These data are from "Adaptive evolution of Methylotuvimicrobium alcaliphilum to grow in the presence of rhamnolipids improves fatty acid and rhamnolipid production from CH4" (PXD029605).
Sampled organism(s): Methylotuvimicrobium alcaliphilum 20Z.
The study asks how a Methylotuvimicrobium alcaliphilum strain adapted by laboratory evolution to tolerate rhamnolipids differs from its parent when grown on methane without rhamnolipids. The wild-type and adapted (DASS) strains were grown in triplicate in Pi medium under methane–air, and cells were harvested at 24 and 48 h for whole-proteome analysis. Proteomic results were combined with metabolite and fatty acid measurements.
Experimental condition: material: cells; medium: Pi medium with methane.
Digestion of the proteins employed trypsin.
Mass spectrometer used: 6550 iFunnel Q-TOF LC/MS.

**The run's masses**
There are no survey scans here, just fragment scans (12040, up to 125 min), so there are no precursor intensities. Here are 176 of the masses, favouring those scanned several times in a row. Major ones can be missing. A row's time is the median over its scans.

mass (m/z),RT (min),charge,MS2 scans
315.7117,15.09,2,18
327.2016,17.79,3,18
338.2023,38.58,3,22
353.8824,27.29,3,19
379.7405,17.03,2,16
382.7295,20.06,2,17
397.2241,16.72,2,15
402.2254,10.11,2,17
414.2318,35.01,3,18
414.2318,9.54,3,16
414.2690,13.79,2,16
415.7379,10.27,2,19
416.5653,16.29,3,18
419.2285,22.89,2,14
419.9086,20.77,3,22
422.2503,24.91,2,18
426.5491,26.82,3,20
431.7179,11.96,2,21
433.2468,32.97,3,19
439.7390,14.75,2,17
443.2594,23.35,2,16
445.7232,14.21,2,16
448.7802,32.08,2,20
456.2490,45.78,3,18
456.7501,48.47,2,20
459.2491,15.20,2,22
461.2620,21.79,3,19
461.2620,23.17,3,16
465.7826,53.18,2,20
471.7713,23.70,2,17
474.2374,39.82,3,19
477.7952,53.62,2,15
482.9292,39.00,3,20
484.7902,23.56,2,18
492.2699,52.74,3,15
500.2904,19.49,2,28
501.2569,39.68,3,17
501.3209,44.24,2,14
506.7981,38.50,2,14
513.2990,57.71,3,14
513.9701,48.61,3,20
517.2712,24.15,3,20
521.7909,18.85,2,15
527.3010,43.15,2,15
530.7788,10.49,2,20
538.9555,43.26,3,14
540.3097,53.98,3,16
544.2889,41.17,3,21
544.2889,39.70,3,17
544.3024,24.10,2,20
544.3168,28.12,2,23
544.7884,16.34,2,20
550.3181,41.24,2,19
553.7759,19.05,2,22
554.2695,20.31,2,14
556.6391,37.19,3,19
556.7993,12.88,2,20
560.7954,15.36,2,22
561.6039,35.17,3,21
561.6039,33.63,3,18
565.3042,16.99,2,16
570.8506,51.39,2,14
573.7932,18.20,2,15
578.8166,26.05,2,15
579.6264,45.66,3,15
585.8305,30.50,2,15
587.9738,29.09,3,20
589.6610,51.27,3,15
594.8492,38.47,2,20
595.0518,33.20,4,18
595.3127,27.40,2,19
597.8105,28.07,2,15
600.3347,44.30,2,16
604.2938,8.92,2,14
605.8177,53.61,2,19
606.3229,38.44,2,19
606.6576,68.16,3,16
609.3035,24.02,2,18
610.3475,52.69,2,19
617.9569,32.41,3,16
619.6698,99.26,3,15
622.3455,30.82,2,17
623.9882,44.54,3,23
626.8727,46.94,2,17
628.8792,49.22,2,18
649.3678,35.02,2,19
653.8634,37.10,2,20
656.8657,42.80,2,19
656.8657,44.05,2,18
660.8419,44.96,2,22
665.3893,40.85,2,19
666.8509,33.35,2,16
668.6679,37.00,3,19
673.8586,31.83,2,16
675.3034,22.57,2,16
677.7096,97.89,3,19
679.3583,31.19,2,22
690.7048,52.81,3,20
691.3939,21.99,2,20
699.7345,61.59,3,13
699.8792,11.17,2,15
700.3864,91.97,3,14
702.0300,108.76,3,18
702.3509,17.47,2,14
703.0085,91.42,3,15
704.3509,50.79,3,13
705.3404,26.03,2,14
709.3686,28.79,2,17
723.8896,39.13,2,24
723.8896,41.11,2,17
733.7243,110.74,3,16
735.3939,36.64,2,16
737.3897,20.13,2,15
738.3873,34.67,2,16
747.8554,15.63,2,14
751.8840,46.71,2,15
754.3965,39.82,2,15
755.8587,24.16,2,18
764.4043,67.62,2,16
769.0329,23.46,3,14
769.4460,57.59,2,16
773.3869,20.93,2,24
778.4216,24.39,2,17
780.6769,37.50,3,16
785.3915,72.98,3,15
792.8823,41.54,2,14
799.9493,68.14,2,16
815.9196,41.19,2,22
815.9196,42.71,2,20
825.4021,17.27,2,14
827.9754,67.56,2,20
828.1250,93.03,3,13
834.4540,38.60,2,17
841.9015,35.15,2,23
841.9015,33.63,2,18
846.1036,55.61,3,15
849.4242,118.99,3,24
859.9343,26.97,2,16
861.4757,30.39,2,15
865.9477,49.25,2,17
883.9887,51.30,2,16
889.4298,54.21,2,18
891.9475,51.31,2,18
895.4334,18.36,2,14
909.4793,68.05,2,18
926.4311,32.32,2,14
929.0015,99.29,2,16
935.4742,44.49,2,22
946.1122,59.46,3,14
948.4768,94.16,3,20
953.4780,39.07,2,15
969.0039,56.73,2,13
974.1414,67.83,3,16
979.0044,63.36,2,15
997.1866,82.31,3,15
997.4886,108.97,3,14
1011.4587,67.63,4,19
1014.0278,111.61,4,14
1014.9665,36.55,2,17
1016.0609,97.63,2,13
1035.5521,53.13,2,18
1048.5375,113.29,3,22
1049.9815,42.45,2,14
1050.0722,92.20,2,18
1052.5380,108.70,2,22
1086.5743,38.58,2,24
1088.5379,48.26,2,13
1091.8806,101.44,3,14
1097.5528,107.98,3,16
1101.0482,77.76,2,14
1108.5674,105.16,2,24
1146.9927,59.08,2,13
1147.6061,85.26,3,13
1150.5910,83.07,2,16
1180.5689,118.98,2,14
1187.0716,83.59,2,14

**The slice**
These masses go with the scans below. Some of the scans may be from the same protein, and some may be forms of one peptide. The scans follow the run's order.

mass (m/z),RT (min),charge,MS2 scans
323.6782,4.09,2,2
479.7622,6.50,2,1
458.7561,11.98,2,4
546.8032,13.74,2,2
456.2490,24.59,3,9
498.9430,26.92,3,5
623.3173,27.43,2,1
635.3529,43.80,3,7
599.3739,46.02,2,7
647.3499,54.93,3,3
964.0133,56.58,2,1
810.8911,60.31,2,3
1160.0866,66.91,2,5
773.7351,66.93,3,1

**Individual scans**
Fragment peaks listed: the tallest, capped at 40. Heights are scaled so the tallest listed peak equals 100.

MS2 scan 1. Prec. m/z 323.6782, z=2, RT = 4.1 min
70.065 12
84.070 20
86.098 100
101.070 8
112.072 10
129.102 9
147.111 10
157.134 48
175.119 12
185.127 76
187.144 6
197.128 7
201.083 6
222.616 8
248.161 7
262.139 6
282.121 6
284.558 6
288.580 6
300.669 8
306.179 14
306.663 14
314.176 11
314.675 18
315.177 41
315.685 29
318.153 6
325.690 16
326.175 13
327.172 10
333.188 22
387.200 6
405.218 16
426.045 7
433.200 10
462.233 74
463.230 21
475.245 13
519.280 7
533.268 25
Best match: unassigned

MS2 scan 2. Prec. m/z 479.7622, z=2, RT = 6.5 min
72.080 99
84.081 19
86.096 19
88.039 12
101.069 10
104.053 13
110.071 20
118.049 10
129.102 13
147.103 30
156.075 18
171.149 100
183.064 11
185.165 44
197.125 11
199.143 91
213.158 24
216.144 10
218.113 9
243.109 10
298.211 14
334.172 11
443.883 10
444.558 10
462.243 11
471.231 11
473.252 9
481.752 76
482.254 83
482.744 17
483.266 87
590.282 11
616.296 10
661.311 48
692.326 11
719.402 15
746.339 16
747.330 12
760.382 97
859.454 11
Best match: VVVAEDAQK [confident]
From: FeS assembly protein SufD (MEALZ_2002, G4T3G6)
Assignments: {"72.080": "imm. V", "84.081": "imm. K-NH3", "88.039": "imm. D", "101.069": "imm. Q", "129.102": "y1-H2O", "171.149": "a2", "199.143": "b2", "298.211": "b3", "590.282": "y5", "661.311": "y6", "760.382": "y7", "859.454": "y8"}

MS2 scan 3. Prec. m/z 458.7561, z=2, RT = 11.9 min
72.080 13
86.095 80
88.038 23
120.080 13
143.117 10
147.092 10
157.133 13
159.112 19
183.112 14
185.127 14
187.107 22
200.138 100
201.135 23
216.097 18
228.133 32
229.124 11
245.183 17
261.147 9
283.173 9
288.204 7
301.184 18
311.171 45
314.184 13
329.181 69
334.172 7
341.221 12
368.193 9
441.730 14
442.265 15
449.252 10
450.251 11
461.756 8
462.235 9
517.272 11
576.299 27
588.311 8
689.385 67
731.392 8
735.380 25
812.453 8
Best match: NLIDVTNK [likely]
From: Exosortase system-associated protein, TIGR04073 family (MEALZ_1981, G4T314), if the peptide is right
Assignments: {"72.080": "imm. V", "86.095": "imm. L/I", "88.038": "imm. D", "200.138": "a2", "216.097": "internal TN", "228.133": "b2", "341.221": "b3", "450.251": "precursor-NH3^2", "576.299": "y5", "689.385": "y6"}

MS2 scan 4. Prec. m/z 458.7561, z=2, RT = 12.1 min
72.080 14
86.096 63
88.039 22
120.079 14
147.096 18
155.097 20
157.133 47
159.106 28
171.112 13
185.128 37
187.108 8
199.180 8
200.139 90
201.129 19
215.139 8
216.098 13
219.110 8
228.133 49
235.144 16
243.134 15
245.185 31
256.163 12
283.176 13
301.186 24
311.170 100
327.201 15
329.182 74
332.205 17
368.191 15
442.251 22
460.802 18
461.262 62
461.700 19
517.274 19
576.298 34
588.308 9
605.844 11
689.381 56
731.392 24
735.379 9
Best match: NLIDVTNK [probable]
From: Exosortase system-associated protein, TIGR04073 family (MEALZ_1981, G4T314)
Assignments: {"72.080": "imm. V", "86.096": "imm. L/I", "88.039": "imm. D", "200.139": "a2", "228.133": "b2", "576.298": "y5", "689.381": "y6"}

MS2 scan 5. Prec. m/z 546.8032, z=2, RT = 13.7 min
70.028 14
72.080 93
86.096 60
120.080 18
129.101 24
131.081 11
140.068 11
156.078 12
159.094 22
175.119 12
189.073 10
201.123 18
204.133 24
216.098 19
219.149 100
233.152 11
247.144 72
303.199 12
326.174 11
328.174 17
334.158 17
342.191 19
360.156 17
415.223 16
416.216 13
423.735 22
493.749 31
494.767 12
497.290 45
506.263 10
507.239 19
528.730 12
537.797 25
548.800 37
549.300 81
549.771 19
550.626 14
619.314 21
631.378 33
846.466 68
Best match: VFSQGASLVGK [probable]
From: 2,3-bisphosphoglycerate-independent phosphoglycerate mutase (pgm3, G4T030)
Assignments: {"72.080": "imm. V", "86.096": "imm. L/I", "120.080": "imm. F", "129.101": "y1-H2O", "201.123": "internal SL", "204.133": "y2", "216.098": "internal SQ", "219.149": "a2", "247.144": "b2", "303.199": "y3", "415.223": "y9-NH3^2", "423.735": "y9^2", "537.797": "precursor-H2O^2", "631.378": "y7", "846.466": "y9"}

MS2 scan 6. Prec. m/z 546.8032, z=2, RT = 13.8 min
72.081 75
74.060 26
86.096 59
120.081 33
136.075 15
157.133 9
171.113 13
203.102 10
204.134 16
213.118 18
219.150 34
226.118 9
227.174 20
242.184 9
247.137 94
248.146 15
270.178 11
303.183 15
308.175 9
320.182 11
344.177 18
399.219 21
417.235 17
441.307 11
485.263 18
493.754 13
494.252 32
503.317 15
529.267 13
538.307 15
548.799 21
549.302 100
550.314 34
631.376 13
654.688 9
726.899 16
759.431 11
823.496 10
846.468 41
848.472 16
Same precursor as scan 5 and at about the same time. The peaks in common include that scan's y2, y7 and y9.
Best match: VFSQGASLVGK [confident]
From: 2,3-bisphosphoglycerate-independent phosphoglycerate mutase (pgm3, G4T030)
Assignments: {"72.081": "imm. V", "86.096": "imm. L/I", "120.081": "imm. F", "204.134": "y2", "219.150": "a2", "270.178": "internal LVG", "503.317": "y5", "631.376": "y7", "759.431": "y8", "846.468": "y9"}

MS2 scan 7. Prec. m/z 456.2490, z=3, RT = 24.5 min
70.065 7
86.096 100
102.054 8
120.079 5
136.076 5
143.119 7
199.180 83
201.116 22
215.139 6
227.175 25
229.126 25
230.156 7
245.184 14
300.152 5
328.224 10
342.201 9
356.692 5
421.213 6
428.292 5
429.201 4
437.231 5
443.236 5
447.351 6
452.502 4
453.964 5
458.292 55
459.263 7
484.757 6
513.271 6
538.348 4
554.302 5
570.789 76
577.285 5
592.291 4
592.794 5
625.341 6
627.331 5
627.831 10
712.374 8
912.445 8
Best match: LIDLAESAHIER [confident]
From: Acetolactate synthase small subunit (ilvH, G4STI1)
Assignments: {"86.096": "imm. L/I", "102.054": "imm. E", "199.180": "a2", "227.175": "b2", "342.201": "b3", "356.692": "y6^2", "421.213": "y7^2", "429.201": "internal DLAE", "513.271": "y9^2", "554.302": "y4", "570.789": "y10^2", "625.341": "y5", "627.331": "y11^2", "712.374": "y6", "912.445": "y8"}

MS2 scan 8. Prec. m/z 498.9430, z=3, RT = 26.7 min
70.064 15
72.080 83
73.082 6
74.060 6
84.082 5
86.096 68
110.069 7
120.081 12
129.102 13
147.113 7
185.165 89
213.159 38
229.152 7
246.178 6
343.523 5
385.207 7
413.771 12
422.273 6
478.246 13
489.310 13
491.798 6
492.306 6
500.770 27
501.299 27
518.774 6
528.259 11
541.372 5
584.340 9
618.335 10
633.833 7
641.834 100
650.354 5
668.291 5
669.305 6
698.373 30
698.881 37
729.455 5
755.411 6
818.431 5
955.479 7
Best match: VLDIVHSGEIGEVK [probable]
From: Oxidoreductase domain protein (MEALZ_1134, G4SU02)
Assignments: {"72.080": "imm. V", "73.082": "imm. V isotope", "74.060": "y1^2", "84.082": "imm. K-NH3", "86.096": "imm. L/I", "110.069": "imm. H", "129.102": "y1-H2O", "147.113": "y1", "185.165": "a2", "213.159": "b2", "229.152": "y2-NH3", "246.178": "y2", "478.246": "y9^2", "518.774": "y10-H2O^2", "641.834": "y12^2", "698.373": "y13^2", "698.881": "y13^2 isotope", "818.431": "y8", "955.479": "y9"}

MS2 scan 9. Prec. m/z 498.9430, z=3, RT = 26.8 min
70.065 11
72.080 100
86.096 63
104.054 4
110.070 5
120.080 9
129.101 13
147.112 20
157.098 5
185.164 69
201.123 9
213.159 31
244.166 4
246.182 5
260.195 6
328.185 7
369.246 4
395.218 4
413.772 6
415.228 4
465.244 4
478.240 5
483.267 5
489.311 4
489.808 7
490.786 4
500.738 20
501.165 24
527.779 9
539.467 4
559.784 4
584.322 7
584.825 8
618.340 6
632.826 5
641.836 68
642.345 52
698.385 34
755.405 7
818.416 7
Same precursor as scan 8 and at about the same time. Recurring here: that scan's b2, y1, y2, y8, y9^2, y12^2 and y13^2.
Best match: VLDIVHSGEIGEVK [confident]
From: Oxidoreductase domain protein (MEALZ_1134, G4SU02)
Assignments: {"72.080": "imm. V", "86.096": "imm. L/I", "110.070": "imm. H", "129.101": "y1-H2O", "147.112": "y1", "185.164": "a2", "213.159": "b2", "246.182": "y2", "328.185": "b3", "465.244": "internal DIVH", "478.240": "y9^2", "527.779": "y10^2", "584.322": "y11^2", "584.825": "y11^2 isotope", "632.826": "y12-H2O^2", "641.836": "y12^2", "698.385": "y13^2", "818.416": "y8"}

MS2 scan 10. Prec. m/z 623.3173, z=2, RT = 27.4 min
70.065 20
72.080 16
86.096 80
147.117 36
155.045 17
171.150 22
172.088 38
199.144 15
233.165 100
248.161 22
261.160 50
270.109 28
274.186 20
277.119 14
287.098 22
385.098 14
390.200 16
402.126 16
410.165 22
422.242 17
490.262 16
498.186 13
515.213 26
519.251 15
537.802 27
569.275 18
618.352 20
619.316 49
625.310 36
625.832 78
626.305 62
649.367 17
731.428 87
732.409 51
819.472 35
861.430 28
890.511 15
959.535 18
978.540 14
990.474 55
Best match: GNDDIIEQITK [confident]
From: Acetolactate synthase small subunit (ilvH, G4STI1)
Assignments: {"86.096": "imm. L/I", "155.045": "b2-NH3", "248.161": "y2", "287.098": "b3", "385.098": "b4-NH3", "402.126": "b4", "498.186": "b5-NH3", "515.213": "b5", "618.352": "y5", "731.428": "y6", "959.535": "y8"}

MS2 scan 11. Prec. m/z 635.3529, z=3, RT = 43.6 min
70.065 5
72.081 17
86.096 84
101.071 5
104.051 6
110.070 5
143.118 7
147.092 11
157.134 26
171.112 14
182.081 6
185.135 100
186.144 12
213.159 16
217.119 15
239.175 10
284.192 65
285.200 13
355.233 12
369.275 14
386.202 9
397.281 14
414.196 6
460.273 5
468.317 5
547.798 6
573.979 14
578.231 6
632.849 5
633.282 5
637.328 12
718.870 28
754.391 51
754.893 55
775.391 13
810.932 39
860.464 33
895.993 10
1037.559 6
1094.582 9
Best match: IAVLAGDGIGPEITHEALK [confident]
From: 3-isopropylmalate dehydrogenase (leuB, G4SYK4)
Assignments: {"70.065": "imm. P", "72.081": "imm. V", "86.096": "imm. L/I", "110.070": "imm. H", "143.118": "internal AV-CO", "157.134": "a2", "171.112": "internal AV", "213.159": "internal VL", "284.192": "b3", "355.233": "internal AVLA", "397.281": "b4", "460.273": "y4", "468.317": "b5", "547.798": "y10^2", "573.979": "y17^3", "632.849": "y12^2", "718.870": "y14^2", "754.391": "y15^2", "754.893": "y15^2 isotope", "810.932": "y16^2", "860.464": "y17^2", "895.993": "y18^2", "1037.559": "y9", "1094.582": "y10"}

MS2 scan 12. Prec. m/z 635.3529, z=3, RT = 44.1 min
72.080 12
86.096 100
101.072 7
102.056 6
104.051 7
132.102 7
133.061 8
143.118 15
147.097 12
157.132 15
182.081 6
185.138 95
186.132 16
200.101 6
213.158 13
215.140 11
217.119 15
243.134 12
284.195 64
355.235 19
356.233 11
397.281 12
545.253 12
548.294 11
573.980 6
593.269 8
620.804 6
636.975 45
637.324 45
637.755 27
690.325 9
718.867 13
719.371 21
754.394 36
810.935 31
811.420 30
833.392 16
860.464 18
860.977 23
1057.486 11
The same precursor as scan 11 and at about the same time. Shared peaks include that scan's b3, b4, y14^2, y15^2, y16^2, y17^2 and y17^3.
Best match: IAVLAGDGIGPEITHEALK [possible]
From: 3-isopropylmalate dehydrogenase (leuB, G4SYK4), if the peptide is right
Assignments: {"72.080": "imm. V", "86.096": "imm. L/I", "102.056": "imm. E", "157.132": "a2", "284.195": "b3", "355.235": "internal AVLA", "397.281": "b4", "573.980": "y17^3", "718.867": "y14^2", "719.371": "y14^2 isotope", "754.394": "y15^2", "810.935": "y16^2", "860.464": "y17^2"}

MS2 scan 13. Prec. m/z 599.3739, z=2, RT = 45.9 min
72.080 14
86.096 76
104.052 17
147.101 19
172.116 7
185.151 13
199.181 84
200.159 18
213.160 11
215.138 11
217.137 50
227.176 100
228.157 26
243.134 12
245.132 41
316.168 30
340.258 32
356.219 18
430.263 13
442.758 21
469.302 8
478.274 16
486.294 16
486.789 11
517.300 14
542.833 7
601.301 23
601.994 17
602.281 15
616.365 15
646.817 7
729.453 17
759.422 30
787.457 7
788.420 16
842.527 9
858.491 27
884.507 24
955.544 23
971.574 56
Best match: LLEILVSPVSK [confident]
From: UPF0434 protein MEALZ_1557 (MEALZ_1557, G4SZA8)
Assignments: {"72.080": "imm. V", "86.096": "imm. L/I", "199.181": "a2", "213.160": "internal LV", "215.138": "internal LE-CO", "227.176": "b2", "243.134": "internal LE", "356.219": "b3", "430.263": "y4", "469.302": "b4", "486.294": "y9^2", "517.300": "y5", "542.833": "y10^2", "616.365": "y6", "729.453": "y7", "842.527": "y8", "971.574": "y9"}
Further peaks fit a co-eluting peptide: MIAPVLDEIAK (2+), giving b2 245.132, b3 316.168, y7 787.457, y8 884.507, y9 955.544

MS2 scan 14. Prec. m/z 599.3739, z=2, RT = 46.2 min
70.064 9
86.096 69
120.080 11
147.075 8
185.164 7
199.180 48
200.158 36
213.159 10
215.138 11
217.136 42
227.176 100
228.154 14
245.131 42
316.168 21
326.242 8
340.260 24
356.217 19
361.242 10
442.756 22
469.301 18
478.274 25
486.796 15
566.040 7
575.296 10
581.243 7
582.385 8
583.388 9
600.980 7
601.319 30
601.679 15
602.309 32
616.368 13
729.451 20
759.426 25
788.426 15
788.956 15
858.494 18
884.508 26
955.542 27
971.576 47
Same precursor as scan 13 and at about the same time. Recurring here: that scan's b2, b3, b4, y6, y7 and y9.
Best match: LLEILVSPVSK [likely]
From: UPF0434 protein MEALZ_1557 (MEALZ_1557, G4SZA8), if the peptide is right
Assignments: {"70.064": "imm. P", "86.096": "imm. L/I", "199.180": "a2", "227.176": "b2", "326.242": "internal ILV", "356.217": "b3", "469.301": "b4", "582.385": "b5", "616.368": "y6", "729.451": "y7", "971.576": "y9"}

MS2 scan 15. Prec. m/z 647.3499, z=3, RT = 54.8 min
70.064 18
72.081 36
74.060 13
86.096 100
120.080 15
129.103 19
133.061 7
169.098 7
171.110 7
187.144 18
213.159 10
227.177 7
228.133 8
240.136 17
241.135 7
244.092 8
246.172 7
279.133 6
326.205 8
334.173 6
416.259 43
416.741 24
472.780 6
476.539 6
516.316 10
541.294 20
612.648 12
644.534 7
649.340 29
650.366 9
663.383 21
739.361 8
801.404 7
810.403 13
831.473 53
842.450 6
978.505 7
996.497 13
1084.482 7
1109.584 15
Best match: EKPGILDQDLPAFVIER [probable]
From: 2,3-bisphosphoglycerate-independent phosphoglycerate mutase (pgm3, G4T030)
Assignments: {"70.064": "imm. P", "72.081": "imm. V", "86.096": "imm. L/I", "120.080": "imm. F", "169.098": "b3-H2O^2", "213.159": "internal VI", "227.177": "internal IL", "240.136": "b2-H2O", "244.092": "internal DQ", "472.780": "y8^2", "516.316": "y4", "663.383": "y5", "831.473": "y7", "996.497": "b9", "1109.584": "b10"}

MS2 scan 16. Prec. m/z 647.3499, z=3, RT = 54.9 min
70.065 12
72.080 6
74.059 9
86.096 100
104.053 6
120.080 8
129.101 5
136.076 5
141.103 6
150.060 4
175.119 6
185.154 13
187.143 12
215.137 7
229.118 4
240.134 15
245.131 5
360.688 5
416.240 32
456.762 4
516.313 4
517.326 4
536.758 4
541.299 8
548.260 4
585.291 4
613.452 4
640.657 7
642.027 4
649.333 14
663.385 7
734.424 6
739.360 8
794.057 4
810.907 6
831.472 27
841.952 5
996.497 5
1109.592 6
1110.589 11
The same precursor as scan 15 and at about the same time. Shared peaks include scan 15's b9, b10, y4, y5 and y7.
Best match: EKPGILDQDLPAFVIER [probable]
From: 2,3-bisphosphoglycerate-independent phosphoglycerate mutase (pgm3, G4T030)
Assignments: {"70.065": "imm. P", "72.080": "imm. V", "86.096": "imm. L/I", "120.080": "imm. F", "175.119": "y1", "229.118": "internal LD", "240.134": "b2-H2O", "416.240": "y7^2", "516.313": "y4", "663.385": "y5", "734.424": "y6", "831.472": "y7", "841.952": "y15^2", "996.497": "b9", "1109.592": "b10"}

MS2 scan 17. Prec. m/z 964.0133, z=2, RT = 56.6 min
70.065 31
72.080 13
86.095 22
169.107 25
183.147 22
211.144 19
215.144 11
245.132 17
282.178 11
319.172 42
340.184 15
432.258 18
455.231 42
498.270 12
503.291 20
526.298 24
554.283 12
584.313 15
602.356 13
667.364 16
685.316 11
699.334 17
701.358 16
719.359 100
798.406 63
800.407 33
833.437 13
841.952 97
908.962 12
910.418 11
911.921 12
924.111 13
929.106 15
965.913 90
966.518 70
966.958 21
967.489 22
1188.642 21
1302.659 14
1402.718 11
Best match: LMPAIVDASNAELVAIGSR [probable]
From: Oxidoreductase domain protein (MEALZ_1134, G4SU02)
Assignments: {"70.065": "imm. P", "72.080": "imm. V", "86.095": "imm. L/I", "245.132": "b2", "282.178": "internal PAI", "319.172": "y3", "432.258": "y4", "503.291": "y5", "526.298": "b5", "602.356": "y6", "701.358": "y14^2", "833.437": "y17-NH3^2", "841.952": "y17^2", "1302.659": "y13"}

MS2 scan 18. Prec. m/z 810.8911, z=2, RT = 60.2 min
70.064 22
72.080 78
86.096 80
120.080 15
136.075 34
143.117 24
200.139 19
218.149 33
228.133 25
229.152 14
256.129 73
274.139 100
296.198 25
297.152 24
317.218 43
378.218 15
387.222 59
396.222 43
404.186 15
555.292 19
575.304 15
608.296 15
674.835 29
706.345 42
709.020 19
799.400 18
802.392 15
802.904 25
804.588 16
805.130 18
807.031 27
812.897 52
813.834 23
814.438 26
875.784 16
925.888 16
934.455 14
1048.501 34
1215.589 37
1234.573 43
Best match: SSVLWNEVMEEVAK [probable]
From: 3-isopropylmalate dehydrogenase (leuB, G4SYK4)
Assignments: {"72.080": "imm. V", "86.096": "imm. L/I", "200.139": "y2-H2O", "218.149": "y2", "256.129": "b3-H2O", "274.139": "b3", "317.218": "y3", "387.222": "b4", "555.292": "b5-H2O", "575.304": "y5", "706.345": "y6", "802.392": "precursor-NH3^2", "934.455": "y8", "1048.501": "y9", "1234.573": "y10"}

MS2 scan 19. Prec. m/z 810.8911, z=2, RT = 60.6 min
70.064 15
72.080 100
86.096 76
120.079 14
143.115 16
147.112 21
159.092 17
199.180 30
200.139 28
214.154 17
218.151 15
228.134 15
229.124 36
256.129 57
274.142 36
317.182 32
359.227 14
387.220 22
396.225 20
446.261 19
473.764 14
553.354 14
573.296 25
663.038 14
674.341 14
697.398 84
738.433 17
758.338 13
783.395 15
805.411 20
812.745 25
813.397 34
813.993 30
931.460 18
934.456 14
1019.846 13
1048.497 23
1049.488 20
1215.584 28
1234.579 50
The same precursor as scan 18 and at about the same time. Shared peaks include scan 18's b3, b4, y2, y8, y9 and y10.
Best match: SSVLWNEVMEEVAK [probable]
From: 3-isopropylmalate dehydrogenase (leuB, G4SYK4)
Assignments: {"72.080": "imm. V", "86.096": "imm. L/I", "147.112": "y1", "159.092": "imm. W", "200.139": "y2-H2O", "218.151": "y2", "256.129": "b3-H2O", "274.142": "b3", "359.227": "a4", "387.220": "b4", "446.261": "y4", "573.296": "b5", "674.341": "y11^2", "805.411": "y7", "934.456": "y8", "1048.497": "y9", "1234.579": "y10"}

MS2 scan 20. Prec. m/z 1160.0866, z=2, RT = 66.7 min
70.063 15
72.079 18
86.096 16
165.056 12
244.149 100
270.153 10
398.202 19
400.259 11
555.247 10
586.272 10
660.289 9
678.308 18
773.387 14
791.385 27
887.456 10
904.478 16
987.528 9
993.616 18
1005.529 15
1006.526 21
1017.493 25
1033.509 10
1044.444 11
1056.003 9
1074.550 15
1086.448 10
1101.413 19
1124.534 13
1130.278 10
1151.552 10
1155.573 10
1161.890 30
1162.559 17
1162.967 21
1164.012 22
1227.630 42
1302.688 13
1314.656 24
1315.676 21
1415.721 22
Best match: TASGVFDIITSPIPTESMVEPK [probable]
From: Exosortase system-associated protein, TIGR04073 family (MEALZ_1981, G4T314)
Assignments: {"70.063": "imm. P", "72.079": "imm. V", "86.096": "imm. L/I", "398.202": "b5-H2O", "660.289": "b7-H2O", "678.308": "b7", "773.387": "b8-H2O", "791.385": "b8", "904.478": "b9", "987.528": "b10-H2O", "1005.529": "b10", "1017.493": "y9", "1074.550": "b11-H2O", "1227.630": "y11", "1302.688": "b13", "1314.656": "y12", "1415.721": "y13"}

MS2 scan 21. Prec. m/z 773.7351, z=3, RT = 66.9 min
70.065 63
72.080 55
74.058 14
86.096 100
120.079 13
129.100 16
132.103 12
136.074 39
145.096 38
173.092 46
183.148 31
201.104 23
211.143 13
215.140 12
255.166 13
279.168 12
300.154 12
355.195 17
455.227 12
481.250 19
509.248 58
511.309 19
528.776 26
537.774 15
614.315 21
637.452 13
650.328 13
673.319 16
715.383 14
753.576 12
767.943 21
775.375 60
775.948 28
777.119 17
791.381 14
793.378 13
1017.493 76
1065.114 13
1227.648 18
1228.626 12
The same neutral mass as scan 20, at another charge and at about the same time. The peaks in common include scan 20's b8, y9 and y11.
Best match: TASGVFDIITSPIPTESMVEPK [possible]
From: Exosortase system-associated protein, TIGR04073 family (MEALZ_1981, G4T314), if the peptide is right
Assignments: {"70.065": "imm. P", "72.080": "imm. V", "86.096": "imm. L/I", "120.079": "imm. F", "129.100": "y1-H2O", "145.096": "a2", "173.092": "b2", "183.148": "internal PI-CO", "211.143": "internal PI", "215.140": "internal IT", "355.195": "y3-H2O", "509.248": "y9^2", "614.315": "y11^2", "673.319": "y6-NH3", "791.381": "b8", "1017.493": "y9", "1227.648": "y11"}

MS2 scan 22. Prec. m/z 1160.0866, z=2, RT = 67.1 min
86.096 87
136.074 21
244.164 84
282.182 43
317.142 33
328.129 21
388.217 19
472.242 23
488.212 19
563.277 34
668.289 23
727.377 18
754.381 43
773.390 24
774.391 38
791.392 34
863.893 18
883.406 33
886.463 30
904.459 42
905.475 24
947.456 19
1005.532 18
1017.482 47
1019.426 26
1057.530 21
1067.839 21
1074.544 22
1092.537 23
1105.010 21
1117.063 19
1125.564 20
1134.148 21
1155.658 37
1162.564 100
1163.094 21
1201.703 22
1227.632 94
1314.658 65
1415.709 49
The same precursor as scan 20 and at about the same time. Shared peaks include that scan's b8, b10, y9, y11, y12 and y13.
Best match: TASGVFDIITSPIPTESMVEPK [probable]
From: Exosortase system-associated protein, TIGR04073 family (MEALZ_1981, G4T314)
Assignments: {"86.096": "imm. L/I", "244.164": "y2", "317.142": "b4", "563.277": "b6", "773.390": "b8-H2O", "791.392": "b8", "886.463": "b9-H2O", "1005.532": "b10", "1017.482": "y9", "1074.544": "b11-H2O", "1092.537": "b11", "1227.632": "y11", "1314.658": "y12", "1415.709": "y13"}

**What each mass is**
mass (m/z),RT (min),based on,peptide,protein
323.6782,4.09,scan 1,unassigned,-
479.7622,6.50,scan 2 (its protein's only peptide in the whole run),VVVAEDAQK,FeS assembly protein SufD (G4T3G6) (rests on one peptide)
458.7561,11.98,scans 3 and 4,NLIDVTNK,"Exosortase system-associated protein, TIGR04073 family (G4T314)"
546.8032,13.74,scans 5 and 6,VFSQGASLVGK,pgm3
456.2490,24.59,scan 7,LIDLAESAHIER,ilvH
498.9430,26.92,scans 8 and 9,VLDIVHSGEIGEVK,Oxidoreductase domain protein (G4SU02)
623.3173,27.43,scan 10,GNDDIIEQITK,ilvH
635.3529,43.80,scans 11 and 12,IAVLAGDGIGPEITHEALK,leuB
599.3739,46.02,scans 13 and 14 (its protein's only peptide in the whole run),LLEILVSPVSK,UPF0434 protein MEALZ_1557 (G4SZA8) (rests on one peptide)
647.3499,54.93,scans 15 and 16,EKPGILDQDLPAFVIER,pgm3
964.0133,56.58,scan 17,LMPAIVDASNAELVAIGSR,Oxidoreductase domain protein (G4SU02)
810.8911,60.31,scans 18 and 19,SSVLWNEVMEEVAK,leuB
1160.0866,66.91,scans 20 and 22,TASGVFDIITSPIPTESMVEPK,"Exosortase system-associated protein, TIGR04073 family (G4T314)"
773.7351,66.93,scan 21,TASGVFDIITSPIPTESMVEPK (uncertain),"Exosortase system-associated protein, TIGR04073 family (G4T314), if the peptide is right"

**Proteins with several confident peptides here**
- Scans 4, 20 and 22: 2 peptides of Exosortase system-associated protein, TIGR04073 family (MEALZ_1981, G4T314). These scans cover residues 53-60 and 82-103 of its 120 residues. Scans 3 and 21 may belong here too.
- Scans 5, 6, 15 and 16: 2 peptides of 2,3-bisphosphoglycerate-independent phosphoglycerate mutase (pgm3, G4T030). These scans cover residues 86-96 and 246-262 of its 550 residues.
- Scans 7 and 10: 2 peptides of Acetolactate synthase small subunit (ilvH, G4STI1). These scans cover residues 52-62 and 73-84 of its 163 residues.
- Scans 8, 9 and 17: 2 peptides of Oxidoreductase domain protein (MEALZ_1134, G4SU02). These scans cover residues 21-39 and 141-154 of its 336 residues.
- Scans 11, 18 and 19: 2 peptides of 3-isopropylmalate dehydrogenase (leuB, G4SYK4). These scans cover residues 6-24 and 202-215 of its 368 residues. Scan 12 may belong here too.